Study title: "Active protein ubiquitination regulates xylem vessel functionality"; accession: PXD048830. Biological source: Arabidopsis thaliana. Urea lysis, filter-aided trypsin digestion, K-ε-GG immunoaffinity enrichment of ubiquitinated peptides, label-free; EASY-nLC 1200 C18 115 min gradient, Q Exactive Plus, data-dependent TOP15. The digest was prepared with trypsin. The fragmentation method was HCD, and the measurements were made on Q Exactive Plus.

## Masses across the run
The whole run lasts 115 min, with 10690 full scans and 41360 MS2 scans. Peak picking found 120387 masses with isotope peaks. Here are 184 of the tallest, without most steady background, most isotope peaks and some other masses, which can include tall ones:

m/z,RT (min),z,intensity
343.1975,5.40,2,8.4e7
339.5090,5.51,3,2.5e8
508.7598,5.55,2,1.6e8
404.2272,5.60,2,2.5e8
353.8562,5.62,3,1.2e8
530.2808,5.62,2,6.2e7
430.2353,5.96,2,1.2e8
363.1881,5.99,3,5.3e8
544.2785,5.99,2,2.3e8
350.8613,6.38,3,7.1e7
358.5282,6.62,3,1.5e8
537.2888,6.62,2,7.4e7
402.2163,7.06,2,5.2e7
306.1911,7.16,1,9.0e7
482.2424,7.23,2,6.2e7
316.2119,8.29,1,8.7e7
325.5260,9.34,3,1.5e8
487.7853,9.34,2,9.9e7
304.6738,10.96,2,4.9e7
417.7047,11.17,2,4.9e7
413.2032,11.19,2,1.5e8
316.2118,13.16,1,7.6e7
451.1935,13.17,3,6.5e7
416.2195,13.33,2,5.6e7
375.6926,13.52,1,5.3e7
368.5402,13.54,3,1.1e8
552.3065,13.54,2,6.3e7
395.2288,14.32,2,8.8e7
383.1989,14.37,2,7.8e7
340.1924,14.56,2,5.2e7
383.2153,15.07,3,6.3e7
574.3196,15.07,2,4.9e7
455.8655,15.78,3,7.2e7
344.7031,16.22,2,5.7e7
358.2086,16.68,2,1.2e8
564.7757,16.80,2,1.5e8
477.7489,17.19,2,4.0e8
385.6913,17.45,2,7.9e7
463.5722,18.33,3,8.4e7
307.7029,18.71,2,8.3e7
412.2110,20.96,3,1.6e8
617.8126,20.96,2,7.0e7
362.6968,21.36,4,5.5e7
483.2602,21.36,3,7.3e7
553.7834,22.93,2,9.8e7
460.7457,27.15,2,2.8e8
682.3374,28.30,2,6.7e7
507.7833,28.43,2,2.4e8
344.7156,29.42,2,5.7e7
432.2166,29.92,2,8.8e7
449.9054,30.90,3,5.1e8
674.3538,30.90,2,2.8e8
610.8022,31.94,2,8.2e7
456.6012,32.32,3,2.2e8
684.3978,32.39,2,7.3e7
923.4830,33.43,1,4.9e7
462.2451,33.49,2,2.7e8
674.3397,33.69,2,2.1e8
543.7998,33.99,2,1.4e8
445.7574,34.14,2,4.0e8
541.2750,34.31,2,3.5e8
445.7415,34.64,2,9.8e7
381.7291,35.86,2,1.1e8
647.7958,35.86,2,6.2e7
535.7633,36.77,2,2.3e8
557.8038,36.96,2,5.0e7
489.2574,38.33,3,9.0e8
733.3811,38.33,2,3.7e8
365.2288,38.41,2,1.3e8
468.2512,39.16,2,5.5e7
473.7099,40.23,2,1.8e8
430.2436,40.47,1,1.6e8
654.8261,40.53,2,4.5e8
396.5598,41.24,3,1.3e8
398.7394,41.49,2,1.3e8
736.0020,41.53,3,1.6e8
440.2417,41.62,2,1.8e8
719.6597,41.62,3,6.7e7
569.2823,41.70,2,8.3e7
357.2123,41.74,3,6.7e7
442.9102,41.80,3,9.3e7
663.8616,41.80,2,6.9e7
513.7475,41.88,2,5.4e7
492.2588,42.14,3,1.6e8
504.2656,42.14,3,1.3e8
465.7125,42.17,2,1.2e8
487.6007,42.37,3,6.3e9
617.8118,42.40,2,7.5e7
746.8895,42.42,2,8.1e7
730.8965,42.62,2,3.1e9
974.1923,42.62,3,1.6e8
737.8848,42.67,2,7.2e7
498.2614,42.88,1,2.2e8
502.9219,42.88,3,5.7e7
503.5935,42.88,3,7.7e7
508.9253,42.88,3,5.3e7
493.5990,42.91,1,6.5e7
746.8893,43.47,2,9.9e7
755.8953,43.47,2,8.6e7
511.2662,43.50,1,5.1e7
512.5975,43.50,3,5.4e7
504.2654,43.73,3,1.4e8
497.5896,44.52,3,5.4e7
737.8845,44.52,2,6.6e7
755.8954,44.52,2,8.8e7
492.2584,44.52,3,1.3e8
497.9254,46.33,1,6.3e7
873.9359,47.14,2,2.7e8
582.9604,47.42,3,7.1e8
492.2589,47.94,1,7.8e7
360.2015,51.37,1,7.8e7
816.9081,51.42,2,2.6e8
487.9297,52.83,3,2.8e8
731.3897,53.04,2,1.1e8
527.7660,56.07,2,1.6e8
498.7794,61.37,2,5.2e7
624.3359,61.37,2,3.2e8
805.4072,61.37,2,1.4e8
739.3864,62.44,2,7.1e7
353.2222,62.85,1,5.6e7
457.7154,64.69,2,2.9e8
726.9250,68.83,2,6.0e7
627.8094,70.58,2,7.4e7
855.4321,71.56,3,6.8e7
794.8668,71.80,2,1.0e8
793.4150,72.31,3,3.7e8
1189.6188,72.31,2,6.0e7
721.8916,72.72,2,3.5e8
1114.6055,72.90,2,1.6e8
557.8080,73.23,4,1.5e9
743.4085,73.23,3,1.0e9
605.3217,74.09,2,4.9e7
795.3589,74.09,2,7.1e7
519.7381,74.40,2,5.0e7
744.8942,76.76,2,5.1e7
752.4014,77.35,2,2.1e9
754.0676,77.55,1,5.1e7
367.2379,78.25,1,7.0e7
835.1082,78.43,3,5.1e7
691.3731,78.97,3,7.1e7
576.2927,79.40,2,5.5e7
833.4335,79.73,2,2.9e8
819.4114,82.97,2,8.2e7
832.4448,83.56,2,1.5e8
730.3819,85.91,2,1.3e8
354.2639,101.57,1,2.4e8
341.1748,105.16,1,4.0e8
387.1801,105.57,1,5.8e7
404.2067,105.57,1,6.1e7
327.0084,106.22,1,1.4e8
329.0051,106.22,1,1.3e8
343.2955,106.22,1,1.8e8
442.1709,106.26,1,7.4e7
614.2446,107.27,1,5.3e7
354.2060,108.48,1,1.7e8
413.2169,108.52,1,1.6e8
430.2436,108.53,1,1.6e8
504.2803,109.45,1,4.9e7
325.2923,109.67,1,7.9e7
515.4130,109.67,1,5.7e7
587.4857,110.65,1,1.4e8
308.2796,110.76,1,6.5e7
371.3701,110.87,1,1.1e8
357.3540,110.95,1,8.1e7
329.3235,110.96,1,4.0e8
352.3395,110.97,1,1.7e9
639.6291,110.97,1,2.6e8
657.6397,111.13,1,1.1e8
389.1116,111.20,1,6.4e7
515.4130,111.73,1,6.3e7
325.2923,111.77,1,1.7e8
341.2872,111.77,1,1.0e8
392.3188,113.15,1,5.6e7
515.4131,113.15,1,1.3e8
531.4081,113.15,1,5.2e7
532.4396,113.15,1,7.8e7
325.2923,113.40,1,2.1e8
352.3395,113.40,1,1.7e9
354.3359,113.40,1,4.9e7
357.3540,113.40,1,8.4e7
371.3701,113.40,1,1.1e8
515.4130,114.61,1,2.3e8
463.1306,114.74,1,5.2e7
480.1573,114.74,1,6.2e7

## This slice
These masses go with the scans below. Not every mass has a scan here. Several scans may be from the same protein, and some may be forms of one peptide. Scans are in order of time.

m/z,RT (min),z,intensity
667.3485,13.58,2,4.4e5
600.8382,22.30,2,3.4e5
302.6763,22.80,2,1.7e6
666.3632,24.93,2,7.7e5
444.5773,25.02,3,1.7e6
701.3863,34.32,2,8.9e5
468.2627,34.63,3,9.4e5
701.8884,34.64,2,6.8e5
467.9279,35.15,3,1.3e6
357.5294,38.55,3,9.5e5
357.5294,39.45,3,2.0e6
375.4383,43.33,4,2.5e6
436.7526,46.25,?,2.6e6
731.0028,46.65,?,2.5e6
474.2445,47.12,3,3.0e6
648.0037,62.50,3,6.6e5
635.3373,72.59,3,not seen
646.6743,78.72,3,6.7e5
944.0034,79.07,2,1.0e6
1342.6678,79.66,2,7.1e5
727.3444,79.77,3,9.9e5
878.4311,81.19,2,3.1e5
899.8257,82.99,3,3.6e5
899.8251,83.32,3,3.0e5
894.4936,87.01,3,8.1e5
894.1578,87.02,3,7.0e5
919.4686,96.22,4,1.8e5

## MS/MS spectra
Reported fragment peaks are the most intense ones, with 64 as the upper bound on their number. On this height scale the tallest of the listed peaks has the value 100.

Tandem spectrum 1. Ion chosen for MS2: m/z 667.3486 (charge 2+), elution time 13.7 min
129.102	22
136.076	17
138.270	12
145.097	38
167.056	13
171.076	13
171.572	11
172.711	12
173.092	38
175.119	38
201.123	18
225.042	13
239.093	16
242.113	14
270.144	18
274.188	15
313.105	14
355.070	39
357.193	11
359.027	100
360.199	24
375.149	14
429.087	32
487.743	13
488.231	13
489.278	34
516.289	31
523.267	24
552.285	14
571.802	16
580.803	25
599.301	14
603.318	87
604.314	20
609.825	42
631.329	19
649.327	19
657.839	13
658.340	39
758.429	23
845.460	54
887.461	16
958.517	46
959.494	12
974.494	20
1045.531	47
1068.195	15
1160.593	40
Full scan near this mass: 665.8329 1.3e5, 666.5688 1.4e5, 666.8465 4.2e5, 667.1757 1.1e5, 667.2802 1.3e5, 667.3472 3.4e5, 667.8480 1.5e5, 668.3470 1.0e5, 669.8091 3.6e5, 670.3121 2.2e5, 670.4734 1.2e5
Possible identities:
* ATSDLK(+114.04)NTNVR as its M+1 isotope - 99%
Source protein: Syntaxin-71 (SYP71, Q9SF29) (or a close relative)
Explained peaks:
  175.12 y1 +R
  274.19 y2 +V
  489.28 y4 +TN
  603.32 y5 +N
  845.46 y6 +K(+114.04)
  1160.59 y9 +SDL
  580.80 y9++
  631.33 y10++ +T
  173.09 b2 +AT
  375.15 b4 +SD
  488.23 b5 +L
  571.80 y9-H2O++
  242.11 b3-H2O
  145.10 a2
  657.84 p-H2O++
  658.34 p-NH3++

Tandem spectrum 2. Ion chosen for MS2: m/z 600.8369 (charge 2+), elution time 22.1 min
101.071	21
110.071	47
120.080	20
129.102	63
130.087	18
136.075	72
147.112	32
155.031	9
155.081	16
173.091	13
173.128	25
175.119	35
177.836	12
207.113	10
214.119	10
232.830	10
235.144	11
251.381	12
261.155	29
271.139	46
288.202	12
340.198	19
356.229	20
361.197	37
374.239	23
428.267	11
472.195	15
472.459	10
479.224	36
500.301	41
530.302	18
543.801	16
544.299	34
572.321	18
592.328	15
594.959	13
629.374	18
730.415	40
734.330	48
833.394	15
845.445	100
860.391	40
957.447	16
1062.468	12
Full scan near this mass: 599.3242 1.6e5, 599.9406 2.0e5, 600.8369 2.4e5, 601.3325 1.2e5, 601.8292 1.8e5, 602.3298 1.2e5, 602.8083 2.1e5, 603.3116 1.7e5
Possible identities:
* LK(+114.04)DTVNQLR - 98%
Source protein: Syntaxin-71 (SYP71, Q9SF29)
Explained peaks:
  175.12 y1 +R
  288.20 y2 +L
  530.30 y4 +NQ
  629.37 y5 +V
  730.42 y6 +T
  845.45 y7 +D
  544.30 y8++ +K(+114.04)
  356.23 b2 +LK(+114.04)
  592.33 p-NH3++
  101.07 Imm-Q

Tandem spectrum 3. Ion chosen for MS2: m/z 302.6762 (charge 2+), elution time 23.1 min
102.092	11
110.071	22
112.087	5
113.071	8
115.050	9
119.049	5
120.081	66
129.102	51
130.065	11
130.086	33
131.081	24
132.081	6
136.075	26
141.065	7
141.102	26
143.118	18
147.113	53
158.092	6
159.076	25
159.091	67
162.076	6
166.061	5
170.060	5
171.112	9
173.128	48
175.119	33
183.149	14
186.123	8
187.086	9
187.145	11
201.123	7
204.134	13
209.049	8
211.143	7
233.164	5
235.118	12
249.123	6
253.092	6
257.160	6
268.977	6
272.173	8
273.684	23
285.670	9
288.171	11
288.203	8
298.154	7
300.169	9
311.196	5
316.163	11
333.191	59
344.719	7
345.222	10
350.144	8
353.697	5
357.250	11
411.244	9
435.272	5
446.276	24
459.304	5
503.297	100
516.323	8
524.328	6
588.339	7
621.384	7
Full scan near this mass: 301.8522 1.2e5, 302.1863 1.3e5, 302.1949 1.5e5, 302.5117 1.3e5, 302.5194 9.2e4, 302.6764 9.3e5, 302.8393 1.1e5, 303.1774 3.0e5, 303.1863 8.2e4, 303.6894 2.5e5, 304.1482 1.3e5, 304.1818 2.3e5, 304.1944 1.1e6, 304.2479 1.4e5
Possible identities: unassigned

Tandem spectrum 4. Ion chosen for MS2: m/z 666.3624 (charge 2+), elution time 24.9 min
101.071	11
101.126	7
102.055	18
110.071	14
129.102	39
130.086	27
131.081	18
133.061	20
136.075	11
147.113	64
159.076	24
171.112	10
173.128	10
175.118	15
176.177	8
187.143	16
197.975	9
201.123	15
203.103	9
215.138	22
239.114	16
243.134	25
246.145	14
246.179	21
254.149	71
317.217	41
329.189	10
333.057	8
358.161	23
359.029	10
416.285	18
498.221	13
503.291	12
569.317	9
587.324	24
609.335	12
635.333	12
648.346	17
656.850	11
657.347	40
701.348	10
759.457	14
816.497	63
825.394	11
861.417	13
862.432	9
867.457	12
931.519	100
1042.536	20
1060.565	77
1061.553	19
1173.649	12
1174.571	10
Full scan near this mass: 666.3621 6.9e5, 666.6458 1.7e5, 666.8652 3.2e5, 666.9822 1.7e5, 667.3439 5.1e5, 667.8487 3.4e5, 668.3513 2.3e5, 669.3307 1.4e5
Possible identities:
* GTLEDGTK(+114.04)VAVK - 99%
Source protein: Receptor-like protein kinase THESEUS 1 (THE1, Q9LK35)
Explained peaks:
  147.11 y1 +K
  246.18 y2 +V
  317.22 y3 +A
  416.29 y4 +V
  816.50 y7 +GTK(+114.04)
  931.52 y8 +D
  1060.57 y9 +E
  1173.65 y10 +L
  587.32 y10++
  159.08 b2 +GT
  129.10 y1-H2O
  130.09 y1-NH3
  1042.54 y9-H2O
  254.15 b3-H2O
  498.22 b5-H2O
  131.08 a2
  657.35 p-H2O++
  171.11 internal VA
  187.14 internal TL-CO
  215.14 internal TL
  243.13 internal LE
  358.16 internal LED
  102.06 Imm-E

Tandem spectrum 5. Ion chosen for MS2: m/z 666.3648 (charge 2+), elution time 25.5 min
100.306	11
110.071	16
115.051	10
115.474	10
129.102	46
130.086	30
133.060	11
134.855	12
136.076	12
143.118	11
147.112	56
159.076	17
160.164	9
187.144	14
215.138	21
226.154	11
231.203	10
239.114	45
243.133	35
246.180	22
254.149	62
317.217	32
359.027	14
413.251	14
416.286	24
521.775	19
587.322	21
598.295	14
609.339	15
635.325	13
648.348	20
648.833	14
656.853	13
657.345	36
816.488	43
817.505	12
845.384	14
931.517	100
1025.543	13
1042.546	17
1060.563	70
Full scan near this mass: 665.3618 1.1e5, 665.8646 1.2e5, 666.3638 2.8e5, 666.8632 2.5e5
Same precursor as scan 4. Shared peaks include scan 4's y1, y2, y3, y4, y7, y8, y9 and y10++.
Possible identities:
* GTLEDGTK(+114.04)VAVK - 99%
Source protein: Receptor-like protein kinase THESEUS 1 (THE1, Q9LK35)
Explained peaks:
  147.11 y1 +K
  246.18 y2 +V
  317.22 y3 +A
  416.29 y4 +V
  816.49 y7 +GTK(+114.04)
  931.52 y8 +D
  1060.56 y9 +E
  587.32 y10++ +L
  159.08 b2 +GT
  129.10 y1-H2O
  130.09 y1-NH3
  1042.55 y9-H2O
  521.78 y9-H2O++
  254.15 b3-H2O
  187.14 internal TL-CO
  215.14 internal TL
  243.13 internal LE
  413.25 internal K(+114.04)VA

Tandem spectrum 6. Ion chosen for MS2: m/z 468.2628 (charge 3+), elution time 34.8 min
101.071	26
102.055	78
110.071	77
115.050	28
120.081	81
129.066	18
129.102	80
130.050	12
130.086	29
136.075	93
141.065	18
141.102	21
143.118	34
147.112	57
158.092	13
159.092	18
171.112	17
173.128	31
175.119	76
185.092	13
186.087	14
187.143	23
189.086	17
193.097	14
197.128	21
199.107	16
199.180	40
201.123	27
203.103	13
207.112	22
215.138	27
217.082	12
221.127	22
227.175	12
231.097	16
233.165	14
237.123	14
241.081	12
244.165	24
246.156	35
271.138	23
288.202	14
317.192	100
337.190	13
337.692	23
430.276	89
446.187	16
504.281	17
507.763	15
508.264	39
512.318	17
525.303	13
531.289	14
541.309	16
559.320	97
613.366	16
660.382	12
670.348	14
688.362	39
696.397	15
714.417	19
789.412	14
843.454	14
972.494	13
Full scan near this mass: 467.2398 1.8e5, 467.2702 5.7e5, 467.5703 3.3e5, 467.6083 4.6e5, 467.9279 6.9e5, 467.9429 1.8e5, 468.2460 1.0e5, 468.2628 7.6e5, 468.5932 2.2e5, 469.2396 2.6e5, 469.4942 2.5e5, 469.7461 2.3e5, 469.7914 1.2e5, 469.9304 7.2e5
Possible identities:
* VK(+114.04)GLTTEELAAR as its M+1 isotope - 99%
Source protein: Syntaxin-71 (SYP71, Q9SF29)
Explained peaks:
  175.12 y1 +R
  246.16 y2 +A
  317.19 y3 +A
  430.28 y4 +L
  559.32 y5 +E
  688.36 y6 +E
  789.41 y7 +T
  512.32 b4
  613.37 b5 +T
  714.42 b6 +T
  843.45 b7 +E
  972.49 b8 +E
  158.09 y1-NH3
  541.31 y5-H2O
  670.35 y6-H2O
  696.40 b6-H2O
  102.06 Imm-E

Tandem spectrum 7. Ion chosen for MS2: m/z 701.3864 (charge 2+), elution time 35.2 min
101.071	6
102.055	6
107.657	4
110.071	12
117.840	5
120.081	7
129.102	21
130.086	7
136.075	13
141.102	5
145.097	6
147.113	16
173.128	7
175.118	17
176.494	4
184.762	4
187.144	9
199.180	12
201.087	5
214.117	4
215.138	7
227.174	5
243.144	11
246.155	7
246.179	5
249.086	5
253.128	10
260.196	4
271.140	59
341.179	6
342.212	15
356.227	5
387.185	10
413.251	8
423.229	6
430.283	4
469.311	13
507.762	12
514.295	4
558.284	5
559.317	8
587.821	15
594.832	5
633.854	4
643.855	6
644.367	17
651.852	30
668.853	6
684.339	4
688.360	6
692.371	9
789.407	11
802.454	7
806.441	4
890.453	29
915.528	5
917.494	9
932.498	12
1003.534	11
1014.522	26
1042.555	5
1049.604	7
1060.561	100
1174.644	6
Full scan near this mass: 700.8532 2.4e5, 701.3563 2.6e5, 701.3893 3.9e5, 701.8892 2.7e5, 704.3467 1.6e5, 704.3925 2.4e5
Possible identities:
* VK(+114.04)GLTTEELAAR - 99%
Source protein: Syntaxin-71 (SYP71, Q9SF29)
Explained peaks:
  175.12 y1 +R
  246.16 y2 +A
  559.32 y5 +ELA
  688.36 y6 +E
  789.41 y7 +T
  890.45 y8 +T
  1003.53 y9 +L
  1060.56 y10 +G
  651.85 y11++ +K(+114.04)
  342.21 b2 +VK(+114.04)
  413.25 y4-NH3
  1042.56 y10-H2O
  514.30 internal K(+114.04)GLT
  102.06 Imm-E

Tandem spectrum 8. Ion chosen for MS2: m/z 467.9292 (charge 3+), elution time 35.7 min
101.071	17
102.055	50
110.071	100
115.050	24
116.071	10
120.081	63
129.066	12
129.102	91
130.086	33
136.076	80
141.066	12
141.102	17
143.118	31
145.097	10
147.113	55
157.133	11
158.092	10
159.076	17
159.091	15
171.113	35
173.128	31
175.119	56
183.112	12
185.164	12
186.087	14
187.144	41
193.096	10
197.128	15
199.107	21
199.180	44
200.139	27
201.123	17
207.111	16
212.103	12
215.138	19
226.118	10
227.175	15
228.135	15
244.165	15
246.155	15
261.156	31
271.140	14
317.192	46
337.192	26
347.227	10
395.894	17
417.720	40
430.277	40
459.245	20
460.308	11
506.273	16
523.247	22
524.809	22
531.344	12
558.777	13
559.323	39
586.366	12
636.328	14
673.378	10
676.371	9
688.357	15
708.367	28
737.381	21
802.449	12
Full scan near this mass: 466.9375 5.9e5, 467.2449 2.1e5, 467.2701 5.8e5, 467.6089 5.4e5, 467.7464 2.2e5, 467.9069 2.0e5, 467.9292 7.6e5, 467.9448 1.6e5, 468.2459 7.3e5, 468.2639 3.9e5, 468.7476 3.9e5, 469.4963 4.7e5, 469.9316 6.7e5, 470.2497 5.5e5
The same neutral mass as scan 7, at another charge. Shared peaks include scan 7's y1, y2, y5 and y6.
Possible identities:
* VK(+114.04)GLTTEELAAR - 90%
Source protein: Syntaxin-71 (SYP71, Q9SF29)
Explained peaks:
  175.12 y1 +R
  246.16 y2 +A
  317.19 y3 +A
  430.28 y4 +L
  559.32 y5 +E
  688.36 y6 +E
  158.09 y1-NH3
  102.06 Imm-E

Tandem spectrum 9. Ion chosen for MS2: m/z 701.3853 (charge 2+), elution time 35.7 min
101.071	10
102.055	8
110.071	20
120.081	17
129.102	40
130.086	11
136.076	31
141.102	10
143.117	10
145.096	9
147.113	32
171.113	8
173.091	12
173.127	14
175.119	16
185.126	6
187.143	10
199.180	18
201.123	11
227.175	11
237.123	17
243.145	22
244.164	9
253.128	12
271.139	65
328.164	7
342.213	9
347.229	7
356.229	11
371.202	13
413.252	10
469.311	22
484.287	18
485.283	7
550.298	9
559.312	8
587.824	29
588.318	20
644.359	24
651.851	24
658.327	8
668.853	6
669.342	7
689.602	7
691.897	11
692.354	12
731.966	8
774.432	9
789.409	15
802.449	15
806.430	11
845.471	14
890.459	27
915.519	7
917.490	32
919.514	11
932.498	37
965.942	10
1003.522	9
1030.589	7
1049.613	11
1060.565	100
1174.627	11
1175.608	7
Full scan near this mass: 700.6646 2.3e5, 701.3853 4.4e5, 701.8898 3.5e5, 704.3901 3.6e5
The same precursor as scan 7. Shared peaks include that scan's b2, y1, y5, y7, y8, y9, y10 and y11++.
Possible identities:
* VK(+114.04)GLTTEELAAR - 99%
Source protein: Syntaxin-71 (SYP71, Q9SF29)
Explained peaks:
  175.12 y1 +R
  559.31 y5
  789.41 y7 +TE
  890.46 y8 +T
  1003.52 y9 +L
  1060.57 y10 +G
  651.85 y11++ +K(+114.04)
  342.21 b2 +VK(+114.04)
  413.25 y4-NH3
  102.06 Imm-E

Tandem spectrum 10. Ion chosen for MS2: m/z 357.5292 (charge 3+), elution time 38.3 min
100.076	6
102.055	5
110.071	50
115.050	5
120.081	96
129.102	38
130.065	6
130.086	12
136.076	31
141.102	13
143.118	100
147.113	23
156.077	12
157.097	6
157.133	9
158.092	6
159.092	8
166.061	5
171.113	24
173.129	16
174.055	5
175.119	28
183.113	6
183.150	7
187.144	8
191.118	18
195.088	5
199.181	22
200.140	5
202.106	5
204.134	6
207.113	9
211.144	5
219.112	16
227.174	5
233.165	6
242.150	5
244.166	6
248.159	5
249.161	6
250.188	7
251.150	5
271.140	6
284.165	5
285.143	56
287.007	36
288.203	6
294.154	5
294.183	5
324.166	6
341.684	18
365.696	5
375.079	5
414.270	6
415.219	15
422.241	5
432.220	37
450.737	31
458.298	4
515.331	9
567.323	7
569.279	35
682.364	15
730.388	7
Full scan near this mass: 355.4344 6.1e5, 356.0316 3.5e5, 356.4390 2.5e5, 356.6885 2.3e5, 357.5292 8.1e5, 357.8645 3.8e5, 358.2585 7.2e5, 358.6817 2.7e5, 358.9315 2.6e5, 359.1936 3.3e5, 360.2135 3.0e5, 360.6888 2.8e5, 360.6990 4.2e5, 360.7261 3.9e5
Possible identities:
* GLAFLHGAER - 99%
Source protein: Probable serine/threonine-protein kinase PBL17 (PBL17, Q8H1E3)
Explained peaks:
  175.12 y1 +R
  432.22 y4 +GAE
  569.28 y5 +H
  285.14 y5++
  682.36 y6 +L
  341.68 y6++
  415.22 y7++ +F
  450.74 y8++ +A
  171.11 b2 +GL
  242.15 b3 +A
  158.09 y1-NH3
  143.12 a2
  191.12 internal AF-CO
  195.09 internal HG
  219.11 internal AF
  251.15 internal LH
  102.06 Imm-E
  110.07 Imm-H
  120.08 Imm-F

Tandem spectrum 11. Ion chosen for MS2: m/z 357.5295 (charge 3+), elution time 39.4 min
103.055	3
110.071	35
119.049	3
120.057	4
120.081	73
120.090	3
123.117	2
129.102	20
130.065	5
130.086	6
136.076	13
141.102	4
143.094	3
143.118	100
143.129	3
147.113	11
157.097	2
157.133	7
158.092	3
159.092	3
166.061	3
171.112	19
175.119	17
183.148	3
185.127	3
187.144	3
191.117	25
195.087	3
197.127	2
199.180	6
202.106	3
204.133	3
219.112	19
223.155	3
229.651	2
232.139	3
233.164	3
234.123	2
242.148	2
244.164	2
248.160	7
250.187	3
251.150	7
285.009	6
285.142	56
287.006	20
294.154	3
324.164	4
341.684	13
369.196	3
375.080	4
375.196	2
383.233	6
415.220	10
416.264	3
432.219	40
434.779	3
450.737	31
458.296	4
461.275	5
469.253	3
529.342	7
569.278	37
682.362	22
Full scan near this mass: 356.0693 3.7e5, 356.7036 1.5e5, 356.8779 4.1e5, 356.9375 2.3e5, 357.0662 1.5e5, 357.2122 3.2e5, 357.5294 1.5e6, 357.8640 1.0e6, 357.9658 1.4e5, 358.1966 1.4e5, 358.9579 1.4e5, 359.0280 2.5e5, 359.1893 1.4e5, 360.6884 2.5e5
The same precursor as scan 10. Shared peaks include scan 10's y1, y4, y5, y5++, y6, y6++, y7++ and y8++.
Possible identities:
* GLAFLHGAER - 99%
Source protein: Probable serine/threonine-protein kinase PBL17 (PBL17, Q8H1E3)
Explained peaks:
  175.12 y1 +R
  375.20 y3 +AE
  432.22 y4 +G
  569.28 y5 +H
  285.14 y5++
  682.36 y6 +L
  341.68 y6++
  415.22 y7++ +F
  450.74 y8++ +A
  171.11 b2 +GL
  242.15 b3 +A
  158.09 y1-NH3
  143.12 a2
  157.13 internal LA-CO
  185.13 internal LA
  191.12 internal AF-CO
  195.09 internal HG
  219.11 internal AF
  223.16 internal LH-CO
  251.15 internal LH
  469.25 internal AFLH
  110.07 Imm-H
  120.08 Imm-F

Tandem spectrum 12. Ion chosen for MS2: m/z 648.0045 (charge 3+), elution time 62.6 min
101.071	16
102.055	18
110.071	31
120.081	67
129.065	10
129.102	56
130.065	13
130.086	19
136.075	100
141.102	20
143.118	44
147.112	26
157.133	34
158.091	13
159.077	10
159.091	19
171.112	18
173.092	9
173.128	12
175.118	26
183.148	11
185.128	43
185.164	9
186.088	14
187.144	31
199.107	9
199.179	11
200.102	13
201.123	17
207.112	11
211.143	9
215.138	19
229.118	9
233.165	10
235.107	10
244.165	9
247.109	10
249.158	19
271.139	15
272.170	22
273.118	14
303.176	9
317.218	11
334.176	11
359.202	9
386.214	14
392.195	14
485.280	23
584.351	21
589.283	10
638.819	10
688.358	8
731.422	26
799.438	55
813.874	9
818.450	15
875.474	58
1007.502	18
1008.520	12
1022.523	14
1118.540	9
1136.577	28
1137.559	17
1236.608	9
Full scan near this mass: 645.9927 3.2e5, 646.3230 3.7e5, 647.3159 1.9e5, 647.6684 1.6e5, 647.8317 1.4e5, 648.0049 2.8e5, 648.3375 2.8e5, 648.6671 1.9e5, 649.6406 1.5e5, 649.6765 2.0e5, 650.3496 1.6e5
Possible identities:
* IALYGSTVETTDMK(+114.04)GLK as its M+1 isotope - 75%
* other - 25%
Source protein: PITH domain-containing protein At3g04780 (At3g04780, Q9SQZ9), if the peptide is right
Explained peaks:
  147.11 y1 +K
  317.22 y3 +GL
  1007.50 y8
  185.13 b2 +IA
  1136.58 b11
  129.10 y1-H2O
  130.09 y1-NH3
  1118.54 y9-H2O
  813.87 y14-NH3++
  688.36 b7-H2O
  157.13 a2
  334.18 internal LYG
  102.06 Imm-E
  136.08 Imm-Y

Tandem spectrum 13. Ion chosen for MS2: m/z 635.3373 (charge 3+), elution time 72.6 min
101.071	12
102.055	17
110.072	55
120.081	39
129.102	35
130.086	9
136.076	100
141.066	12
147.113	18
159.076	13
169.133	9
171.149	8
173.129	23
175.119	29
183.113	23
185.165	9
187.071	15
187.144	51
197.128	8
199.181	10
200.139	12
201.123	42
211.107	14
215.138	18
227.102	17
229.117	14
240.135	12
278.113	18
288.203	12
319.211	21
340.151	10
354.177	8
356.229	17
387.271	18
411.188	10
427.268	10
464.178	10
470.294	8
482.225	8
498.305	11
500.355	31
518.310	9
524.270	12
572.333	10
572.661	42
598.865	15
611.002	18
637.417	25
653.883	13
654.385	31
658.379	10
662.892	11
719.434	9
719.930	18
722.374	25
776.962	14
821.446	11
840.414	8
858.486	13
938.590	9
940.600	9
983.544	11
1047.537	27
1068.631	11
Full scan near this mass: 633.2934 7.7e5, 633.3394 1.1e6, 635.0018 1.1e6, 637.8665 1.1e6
Possible identities:
* EVEAAK(+114.04)LPEVSLDM(+15.99)LK as its M+2 isotope - 90%
Source protein: Bidirectional sugar transporter SWEET11 (SWEET11, Q9SMM5)
Explained peaks:
  147.11 y1 +K
  722.37 y6
  821.45 y7 +V
  1047.54 y9 +PE
  524.27 y9++
  229.12 b2 +EV
  129.10 y1-H2O
  130.09 y1-NH3
  658.38 y6-CH4SO
  983.54 y9-CH4SO
  211.11 b2-H2O
  340.15 b3-H2O
  411.19 b4-H2O
  482.23 b5-H2O
  102.06 a1
  201.12 a2

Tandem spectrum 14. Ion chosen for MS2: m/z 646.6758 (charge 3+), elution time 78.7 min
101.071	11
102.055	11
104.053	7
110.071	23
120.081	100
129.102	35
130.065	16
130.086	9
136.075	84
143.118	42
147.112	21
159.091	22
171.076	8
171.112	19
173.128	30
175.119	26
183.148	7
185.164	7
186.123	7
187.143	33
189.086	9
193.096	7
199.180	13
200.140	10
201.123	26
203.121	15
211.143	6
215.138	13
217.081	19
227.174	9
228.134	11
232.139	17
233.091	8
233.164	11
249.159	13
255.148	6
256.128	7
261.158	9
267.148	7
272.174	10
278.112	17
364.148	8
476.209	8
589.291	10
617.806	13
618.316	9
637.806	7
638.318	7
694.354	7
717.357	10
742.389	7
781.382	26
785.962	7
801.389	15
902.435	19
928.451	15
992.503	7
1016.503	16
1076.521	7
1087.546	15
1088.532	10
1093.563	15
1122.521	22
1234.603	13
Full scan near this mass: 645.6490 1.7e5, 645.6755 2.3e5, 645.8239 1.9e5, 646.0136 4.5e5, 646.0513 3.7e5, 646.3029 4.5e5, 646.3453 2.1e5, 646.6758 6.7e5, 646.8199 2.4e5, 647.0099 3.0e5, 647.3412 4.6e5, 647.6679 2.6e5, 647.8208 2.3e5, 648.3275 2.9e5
Possible identities: no reliable match

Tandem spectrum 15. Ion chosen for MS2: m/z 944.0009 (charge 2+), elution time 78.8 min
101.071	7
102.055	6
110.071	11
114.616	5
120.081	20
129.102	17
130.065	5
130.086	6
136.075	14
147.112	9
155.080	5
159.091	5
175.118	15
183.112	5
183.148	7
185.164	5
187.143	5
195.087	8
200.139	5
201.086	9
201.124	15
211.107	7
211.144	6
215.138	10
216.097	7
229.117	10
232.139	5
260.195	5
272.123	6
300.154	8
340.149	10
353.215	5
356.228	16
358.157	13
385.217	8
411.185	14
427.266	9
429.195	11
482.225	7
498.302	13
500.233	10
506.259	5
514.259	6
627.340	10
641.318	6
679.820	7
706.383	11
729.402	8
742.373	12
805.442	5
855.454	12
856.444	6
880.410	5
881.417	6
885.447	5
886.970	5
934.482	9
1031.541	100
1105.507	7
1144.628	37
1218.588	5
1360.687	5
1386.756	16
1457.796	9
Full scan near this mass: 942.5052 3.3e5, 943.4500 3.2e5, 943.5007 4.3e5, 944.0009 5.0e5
Possible identities:
* EVEAAK(+114.04)LPEVSLDMLK as its M+1 isotope - 99%
Source protein: Bidirectional sugar transporter SWEET11 (SWEET11, Q9SMM5)
Explained peaks:
  147.11 y1 +K
  260.20 y2 +L
  506.26 y4 +DM
  706.38 y6 +SL
  805.44 y7 +V
  934.48 y8 +E
  1031.54 y9 +P
  1144.63 y10 +L
  1386.76 y11 +K(+114.04)
  1457.80 y12 +A
  729.40 y12++
  229.12 b2 +EV
  358.16 b3 +E
  429.20 b4 +A
  500.23 b5 +A
  742.37 b6 +K(+114.04)
  855.45 b7 +L
  129.10 y1-H2O
  130.09 y1-NH3
  211.11 b2-H2O
  340.15 b3-H2O
  411.19 b4-H2O
  482.23 b5-H2O
  102.06 a1
  201.12 a2
  183.15 internal LP-CO
  201.09 internal EA
  211.14 internal LP
  272.12 internal EAA
  300.15 internal VEA
  356.23 internal K(+114.04)L
  385.22 internal AAK(+114.04)
  427.27 internal AK(+114.04)L
  498.30 internal AAK(+114.04)L
  514.26 internal EAAK(+114.04)

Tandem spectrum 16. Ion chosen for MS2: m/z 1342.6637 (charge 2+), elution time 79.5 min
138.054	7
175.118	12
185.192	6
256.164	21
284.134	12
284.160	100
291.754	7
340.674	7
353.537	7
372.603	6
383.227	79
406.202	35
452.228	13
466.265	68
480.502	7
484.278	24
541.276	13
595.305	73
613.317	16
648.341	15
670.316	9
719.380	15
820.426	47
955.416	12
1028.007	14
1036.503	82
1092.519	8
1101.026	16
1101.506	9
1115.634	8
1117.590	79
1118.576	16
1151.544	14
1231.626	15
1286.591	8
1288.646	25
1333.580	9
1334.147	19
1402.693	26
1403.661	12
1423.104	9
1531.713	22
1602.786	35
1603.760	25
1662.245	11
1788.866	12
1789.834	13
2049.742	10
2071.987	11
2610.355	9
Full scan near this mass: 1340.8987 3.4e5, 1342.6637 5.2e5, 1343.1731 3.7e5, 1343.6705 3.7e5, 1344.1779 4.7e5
Possible identities:
* (+42.01)-AGIVTEPWSVAENGNPSITAK(+114.04)GSSR - 99%
Source protein: Vacuolar cation/proton exchanger 1 (CAX1, Q39253)
Explained peaks:
  175.12 y1 +R
  406.20 y4 +GSS
  648.34 y5 +K(+114.04)
  719.38 y6 +A
  820.43 y7 +T
  1117.59 y10 +PSI
  1231.63 y11 +N
  1288.65 y12 +G
  1402.69 y13 +N
  1531.71 y14 +E
  1602.79 y15 +A
  1788.87 y17 +SV
  2071.99 y19 +PW
  1036.50 y19++
  1101.03 y20++ +E
  1151.54 y21++ +T
  284.16 b3 +(+42.01)-AGI
  383.23 b4 +V
  484.28 b5 +T
  613.32 b6 +E
  1028.01 y19-NH3++
  1092.52 y20-NH3++
  466.27 b5-H2O
  595.31 b6-H2O
  256.16 a3
  1334.15 p-NH3++
  541.28 internal PWSVA
  670.32 internal PWSVAE

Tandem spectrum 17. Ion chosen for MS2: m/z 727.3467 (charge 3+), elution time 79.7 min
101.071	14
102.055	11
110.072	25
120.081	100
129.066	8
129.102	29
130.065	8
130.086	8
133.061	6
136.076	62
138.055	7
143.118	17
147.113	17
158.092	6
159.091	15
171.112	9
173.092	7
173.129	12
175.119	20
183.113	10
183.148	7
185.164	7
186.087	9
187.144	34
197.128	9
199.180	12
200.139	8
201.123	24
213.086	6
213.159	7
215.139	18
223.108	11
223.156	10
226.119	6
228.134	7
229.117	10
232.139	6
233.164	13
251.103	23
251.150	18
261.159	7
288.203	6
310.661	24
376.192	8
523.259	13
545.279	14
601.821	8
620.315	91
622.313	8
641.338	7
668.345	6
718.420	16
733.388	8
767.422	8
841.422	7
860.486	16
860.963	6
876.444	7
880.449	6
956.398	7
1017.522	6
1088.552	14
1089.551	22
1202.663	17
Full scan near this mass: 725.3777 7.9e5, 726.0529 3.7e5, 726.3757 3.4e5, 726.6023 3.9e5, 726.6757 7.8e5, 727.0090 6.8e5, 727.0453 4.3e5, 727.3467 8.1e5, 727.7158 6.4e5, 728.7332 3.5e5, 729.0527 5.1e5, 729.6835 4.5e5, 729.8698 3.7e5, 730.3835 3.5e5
Possible identities:
* EVDFK(+114.04)GTDYEFIPFGSGR as its M+2 isotope - 90%
Source protein: Cytochrome P450 83A1 (CYP83A1, P48421)
Explained peaks:
  175.12 y1 +R
  232.14 y2 +G
  376.19 y4 +GS
  523.26 y5 +F
  620.32 y6 +P
  310.66 y6++
  733.39 y7 +I
  880.45 y8 +F
  229.12 b2 +EV
  158.09 y1-NH3
  102.06 a1
  201.12 a2
  120.08 Imm-F
  136.08 Imm-Y

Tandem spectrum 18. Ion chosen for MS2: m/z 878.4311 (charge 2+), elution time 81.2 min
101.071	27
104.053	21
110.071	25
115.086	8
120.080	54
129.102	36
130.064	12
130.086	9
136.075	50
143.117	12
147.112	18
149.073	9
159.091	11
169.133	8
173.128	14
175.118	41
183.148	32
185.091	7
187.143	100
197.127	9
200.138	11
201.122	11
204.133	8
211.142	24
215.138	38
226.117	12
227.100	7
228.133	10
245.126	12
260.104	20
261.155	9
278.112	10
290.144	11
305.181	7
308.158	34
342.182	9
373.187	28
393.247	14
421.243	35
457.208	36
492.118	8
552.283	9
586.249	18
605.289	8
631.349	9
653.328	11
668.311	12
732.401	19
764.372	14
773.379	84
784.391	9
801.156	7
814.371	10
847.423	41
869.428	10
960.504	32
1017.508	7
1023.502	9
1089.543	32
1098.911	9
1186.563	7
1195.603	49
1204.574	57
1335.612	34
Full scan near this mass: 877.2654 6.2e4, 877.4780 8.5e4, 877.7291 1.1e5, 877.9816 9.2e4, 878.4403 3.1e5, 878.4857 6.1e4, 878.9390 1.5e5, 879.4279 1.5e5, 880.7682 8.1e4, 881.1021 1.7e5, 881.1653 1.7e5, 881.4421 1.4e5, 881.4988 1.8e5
Possible identities:
* (-17.03)-QVPLMDEIDTK(+114.04)VDR - 99%
Source protein: Syntaxin-71 (SYP71, Q9SF29)
Explained peaks:
  175.12 y1 +R
  290.14 y2 +D
  631.35 y4 +K(+114.04)V
  732.40 y5 +T
  847.42 y6 +D
  960.50 y7 +I
  1089.54 y8 +E
  1204.57 y9 +D
  1335.61 y10 +M
  668.31 y10++
  773.38 y12++ +PL
  308.16 b3 +(-17.03)-QVP
  421.24 b4 +L
  552.28 b5 +M
  1186.56 y9-H2O
  764.37 y12-H2O++
  393.25 a4
  869.43 p-H2O++
  342.18 internal PLM
  457.21 internal PLMD
  586.25 internal PLMDE
  101.07 Imm-Q
  104.05 Imm-M

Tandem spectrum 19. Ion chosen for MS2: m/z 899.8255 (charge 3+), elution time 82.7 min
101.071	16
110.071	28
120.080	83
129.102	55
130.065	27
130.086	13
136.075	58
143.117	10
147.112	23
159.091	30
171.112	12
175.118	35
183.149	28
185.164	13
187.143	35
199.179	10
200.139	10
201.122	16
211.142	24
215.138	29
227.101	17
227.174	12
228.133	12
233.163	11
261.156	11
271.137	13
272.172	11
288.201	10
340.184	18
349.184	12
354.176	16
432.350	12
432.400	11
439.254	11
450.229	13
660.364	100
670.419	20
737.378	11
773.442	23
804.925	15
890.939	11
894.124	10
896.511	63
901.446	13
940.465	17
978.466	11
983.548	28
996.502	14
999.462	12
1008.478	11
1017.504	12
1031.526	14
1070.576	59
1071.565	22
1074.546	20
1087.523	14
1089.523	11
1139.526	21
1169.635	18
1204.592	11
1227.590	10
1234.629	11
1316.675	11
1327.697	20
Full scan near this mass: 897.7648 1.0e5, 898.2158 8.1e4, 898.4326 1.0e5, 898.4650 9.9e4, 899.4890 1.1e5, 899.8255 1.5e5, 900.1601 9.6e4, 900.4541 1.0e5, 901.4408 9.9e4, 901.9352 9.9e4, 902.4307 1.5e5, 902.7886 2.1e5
Possible identities:
* LPEVSLDM(+15.99)LK(+114.04)LGTVSSPEPISVVR as its M+1 isotope - 90%
Source protein: Bidirectional sugar transporter SWEET11 (SWEET11, Q9SMM5)
Explained peaks:
  175.12 y1 +R
  670.42 y6
  896.51 y8 +PE
  983.55 y9 +S
  1070.58 y10 +S
  1169.64 y11 +V
  1327.70 y13 +GT
  211.14 b2 +LP
  340.18 b3 +E
  439.25 b4 +V
  996.50 b9-H2O
  804.93 b14-H2O++
  183.15 a2

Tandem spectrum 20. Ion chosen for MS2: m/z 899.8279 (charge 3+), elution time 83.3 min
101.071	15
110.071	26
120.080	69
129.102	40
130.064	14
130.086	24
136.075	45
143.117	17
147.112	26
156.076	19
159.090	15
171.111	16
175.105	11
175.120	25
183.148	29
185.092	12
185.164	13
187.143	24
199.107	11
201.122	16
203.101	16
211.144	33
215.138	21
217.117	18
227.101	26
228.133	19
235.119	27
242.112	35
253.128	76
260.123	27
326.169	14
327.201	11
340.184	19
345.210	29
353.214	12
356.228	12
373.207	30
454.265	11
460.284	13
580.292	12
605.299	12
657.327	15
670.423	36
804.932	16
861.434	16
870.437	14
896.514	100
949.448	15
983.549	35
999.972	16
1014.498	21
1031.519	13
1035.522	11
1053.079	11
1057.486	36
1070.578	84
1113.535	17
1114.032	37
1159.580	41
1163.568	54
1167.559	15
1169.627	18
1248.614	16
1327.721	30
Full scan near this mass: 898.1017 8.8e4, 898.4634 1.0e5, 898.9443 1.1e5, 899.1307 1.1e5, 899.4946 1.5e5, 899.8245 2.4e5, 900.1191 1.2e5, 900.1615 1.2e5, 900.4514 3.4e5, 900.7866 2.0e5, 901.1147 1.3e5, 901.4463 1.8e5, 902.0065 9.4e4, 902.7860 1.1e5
Possible identities:
* LPEVSLDM(+15.99)LK(+114.04)LGTVSSPEPISVVR as its M+1 isotope - 90%
Source protein: Bidirectional sugar transporter SWEET11 (SWEET11, Q9SMM5)
Explained peaks:
  175.12 y1 +R
  460.28 y4 +SVV
  670.42 y6 +PI
  896.51 y8 +PE
  983.55 y9 +S
  1070.58 y10 +S
  1327.72 y13 +GTV
  211.14 b2 +LP
  340.18 b3 +E
  1014.50 b9
  356.23 y3-NH3
  327.20 y6-NH3++
  804.93 b14-H2O++
  183.15 a2
  326.17 internal PEV

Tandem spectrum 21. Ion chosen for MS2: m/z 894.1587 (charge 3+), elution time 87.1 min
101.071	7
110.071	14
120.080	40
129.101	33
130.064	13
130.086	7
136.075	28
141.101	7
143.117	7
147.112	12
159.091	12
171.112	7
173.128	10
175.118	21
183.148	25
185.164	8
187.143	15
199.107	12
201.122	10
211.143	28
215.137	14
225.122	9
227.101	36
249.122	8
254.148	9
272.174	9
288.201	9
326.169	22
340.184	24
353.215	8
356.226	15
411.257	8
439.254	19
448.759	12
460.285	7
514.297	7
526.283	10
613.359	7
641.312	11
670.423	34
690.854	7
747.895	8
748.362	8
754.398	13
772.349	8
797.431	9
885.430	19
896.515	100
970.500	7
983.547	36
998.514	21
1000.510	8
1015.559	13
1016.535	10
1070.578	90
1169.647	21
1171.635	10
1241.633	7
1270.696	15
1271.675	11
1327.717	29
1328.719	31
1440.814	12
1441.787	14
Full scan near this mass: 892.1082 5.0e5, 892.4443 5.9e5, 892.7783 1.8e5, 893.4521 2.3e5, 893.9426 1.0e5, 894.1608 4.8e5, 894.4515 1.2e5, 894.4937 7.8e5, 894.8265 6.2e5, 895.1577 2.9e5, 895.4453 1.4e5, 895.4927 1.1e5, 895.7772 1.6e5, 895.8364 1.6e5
Possible identities:
* LPEVSLDMLK(+114.04)LGTVSSPEPISVVR - 99%
Source protein: Bidirectional sugar transporter SWEET11 (SWEET11, Q9SMM5)
Explained peaks:
  175.12 y1 +R
  460.29 y4 +SVV
  670.42 y6 +PI
  896.52 y8 +PE
  448.76 y8++
  983.55 y9 +S
  1070.58 y10 +S
  1169.65 y11 +V
  1270.70 y12 +T
  1327.72 y13 +G
  1440.81 y14 +L
  211.14 b2 +LP
  340.18 b3 +E
  439.25 b4 +V
  526.28 b5 +S
  754.40 b7 +LD
  885.43 b8 +M
  998.51 b9 +L
  356.23 y3-NH3
  747.90 b13-NH3++
  797.43 b14-NH3++
  183.15 a2
  411.26 a4
  143.12 internal LG-CO
  171.11 internal LG
  173.13 internal SL-CO
  199.11 internal PE-CO
  201.12 internal SL
  227.10 internal PE
  326.17 internal PEV
  514.30 internal K(+114.04)LGT
  641.31 internal PEVSLD
  1328.72 y13 13C

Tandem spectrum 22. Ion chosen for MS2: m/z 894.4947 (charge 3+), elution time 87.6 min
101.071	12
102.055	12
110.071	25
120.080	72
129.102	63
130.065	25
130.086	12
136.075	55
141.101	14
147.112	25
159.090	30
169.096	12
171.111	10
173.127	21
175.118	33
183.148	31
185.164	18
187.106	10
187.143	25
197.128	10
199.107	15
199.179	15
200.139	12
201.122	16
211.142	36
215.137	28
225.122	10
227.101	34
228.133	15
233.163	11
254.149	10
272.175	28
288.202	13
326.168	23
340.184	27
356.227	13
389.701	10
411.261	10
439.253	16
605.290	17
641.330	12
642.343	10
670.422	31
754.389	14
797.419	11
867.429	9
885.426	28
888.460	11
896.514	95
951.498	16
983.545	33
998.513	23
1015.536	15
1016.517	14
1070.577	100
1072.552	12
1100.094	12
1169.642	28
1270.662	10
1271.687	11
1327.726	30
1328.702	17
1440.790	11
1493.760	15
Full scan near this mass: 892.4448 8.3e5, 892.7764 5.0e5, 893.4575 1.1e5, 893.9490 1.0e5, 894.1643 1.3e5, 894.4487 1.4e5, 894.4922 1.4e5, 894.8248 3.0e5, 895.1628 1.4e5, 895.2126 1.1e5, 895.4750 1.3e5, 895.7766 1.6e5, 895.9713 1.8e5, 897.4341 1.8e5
Possible identities:
* LPEVSLDMLK(+114.04)LGTVSSPEPISVVR as its M+1 isotope - 99%
Source protein: Bidirectional sugar transporter SWEET11 (SWEET11, Q9SMM5)
Explained peaks:
  175.12 y1 +R
  670.42 y6
  896.51 y8 +PE
  983.55 y9 +S
  1070.58 y10 +S
  1169.64 y11 +V
  1440.79 y14 +LGT
  211.14 b2 +LP
  340.18 b3 +E
  439.25 b4 +V
  754.39 b7 +SLD
  885.43 b8 +M
  998.51 b9 +L
  356.23 y3-NH3
  867.43 b8-H2O
  797.42 b14-NH3++
  183.15 a2
  326.17 internal PEV
  102.06 Imm-E

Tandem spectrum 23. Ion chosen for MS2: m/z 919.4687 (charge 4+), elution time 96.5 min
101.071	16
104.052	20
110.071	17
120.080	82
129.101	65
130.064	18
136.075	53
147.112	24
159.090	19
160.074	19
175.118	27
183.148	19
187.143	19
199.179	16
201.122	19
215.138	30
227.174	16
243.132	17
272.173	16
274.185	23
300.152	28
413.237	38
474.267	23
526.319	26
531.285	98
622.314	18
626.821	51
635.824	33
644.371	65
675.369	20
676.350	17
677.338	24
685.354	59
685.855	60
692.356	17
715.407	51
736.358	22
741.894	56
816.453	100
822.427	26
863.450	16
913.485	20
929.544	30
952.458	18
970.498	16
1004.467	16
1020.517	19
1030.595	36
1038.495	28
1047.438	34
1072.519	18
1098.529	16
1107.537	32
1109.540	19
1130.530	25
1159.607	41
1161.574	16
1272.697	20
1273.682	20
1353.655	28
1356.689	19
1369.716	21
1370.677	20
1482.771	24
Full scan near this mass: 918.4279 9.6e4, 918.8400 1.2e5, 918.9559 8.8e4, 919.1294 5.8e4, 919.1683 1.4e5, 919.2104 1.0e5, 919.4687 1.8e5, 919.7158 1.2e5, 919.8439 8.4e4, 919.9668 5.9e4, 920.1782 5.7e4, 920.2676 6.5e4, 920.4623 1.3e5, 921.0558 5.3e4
Possible identities:
* VKPETESMIDLLMGIYK(+114.04)EQPFASEFTVDNVK as its M+2 isotope - 85%
* other - 15%
Source protein: Cytochrome P450 83A1 (CYP83A1, P48421)
Explained peaks:
  147.11 y1 +K
  675.37 y6
  822.43 y7 +F
  1038.50 y9 +SE
  1109.54 y10 +A
  1353.66 y12 +PF
  677.34 y12++
  1130.53 b10
  622.31 b11++ +L
  1356.69 b12 +L
  129.10 y1-H2O
  1020.52 y9-H2O
  101.07 Imm-Q
  104.05 Imm-M
  120.08 Imm-F
  136.08 Imm-Y

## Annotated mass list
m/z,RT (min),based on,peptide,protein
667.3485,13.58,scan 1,ATSDLK(+114.04)NTNVR as its M+1 isotope,SYP71 (or a close relative)
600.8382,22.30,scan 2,LK(+114.04)DTVNQLR,SYP71
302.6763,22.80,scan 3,unknown,-
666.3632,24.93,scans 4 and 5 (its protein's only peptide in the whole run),GTLEDGTK(+114.04)VAVK,THE1 (rests on one peptide)
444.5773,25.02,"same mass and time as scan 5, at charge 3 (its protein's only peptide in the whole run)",GTLEDGTK(+114.04)VAVK,THE1 (rests on one peptide)
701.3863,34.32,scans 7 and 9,VK(+114.04)GLTTEELAAR,SYP71
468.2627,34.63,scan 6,VK(+114.04)GLTTEELAAR as its M+1 isotope,SYP71
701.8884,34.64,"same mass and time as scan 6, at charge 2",VK(+114.04)GLTTEELAAR as its M+1 isotope,SYP71
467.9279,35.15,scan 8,VK(+114.04)GLTTEELAAR,SYP71
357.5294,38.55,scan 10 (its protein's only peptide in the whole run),GLAFLHGAER,PBL17 (rests on one peptide)
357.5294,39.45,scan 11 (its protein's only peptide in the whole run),GLAFLHGAER,PBL17 (rests on one peptide)
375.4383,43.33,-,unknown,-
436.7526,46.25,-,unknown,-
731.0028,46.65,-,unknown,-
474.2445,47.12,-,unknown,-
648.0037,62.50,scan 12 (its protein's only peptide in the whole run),IALYGSTVETTDMK(+114.04)GLK as its M+1 isotope (uncertain),"At3g04780, if the peptide is right (rests on one peptide)"
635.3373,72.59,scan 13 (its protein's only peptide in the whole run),EVEAAK(+114.04)LPEVSLDM(+15.99)LK as its M+2 isotope,SWEET11 (rests on one peptide)
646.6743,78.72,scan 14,unknown,-
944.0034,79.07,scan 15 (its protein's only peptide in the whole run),EVEAAK(+114.04)LPEVSLDMLK as its M+1 isotope,SWEET11 (rests on one peptide)
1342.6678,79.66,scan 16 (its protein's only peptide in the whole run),(+42.01)-AGIVTEPWSVAENGNPSITAK(+114.04)GSSR,CAX1 (rests on one peptide)
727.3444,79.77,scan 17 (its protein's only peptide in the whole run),EVDFK(+114.04)GTDYEFIPFGSGR as its M+2 isotope,CYP83A1 (rests on one peptide)
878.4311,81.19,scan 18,(-17.03)-QVPLMDEIDTK(+114.04)VDR,SYP71
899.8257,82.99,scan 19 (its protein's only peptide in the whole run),LPEVSLDM(+15.99)LK(+114.04)LGTVSSPEPISVVR as its M+1 isotope,SWEET11 (rests on one peptide)
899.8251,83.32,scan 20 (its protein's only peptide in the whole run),LPEVSLDM(+15.99)LK(+114.04)LGTVSSPEPISVVR as its M+1 isotope,SWEET11 (rests on one peptide)
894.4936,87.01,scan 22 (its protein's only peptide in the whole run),LPEVSLDMLK(+114.04)LGTVSSPEPISVVR as its M+1 isotope,SWEET11 (rests on one peptide)
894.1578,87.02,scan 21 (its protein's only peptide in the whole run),LPEVSLDMLK(+114.04)LGTVSSPEPISVVR,SWEET11 (rests on one peptide)
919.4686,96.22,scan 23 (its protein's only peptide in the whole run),VKPETESMIDLLMGIYK(+114.04)EQPFASEFTVDNVK as its M+2 isotope,CYP83A1 (rests on one peptide)

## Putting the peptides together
- Scans 1, 2, 6, 7, 8, 9 and 18: 4 peptides of Syntaxin-71 (SYP71, Q9SF29). These scans cover residues 95-106 and 206-239 of its 266 residues. 1 of the peptides could also come from a close relative.
- Scans 13, 15, 19, 20, 21 and 22: 2 peptides of Bidirectional sugar transporter SWEET11 (SWEET11, Q9SMM5). These scans cover residues 227-256 of its 289 residues.
- Scans 17 and 23: 2 peptides of Cytochrome P450 83A1 (CYP83A1, P48421). These scans cover residues 261-291 and 422-439 of its 502 residues.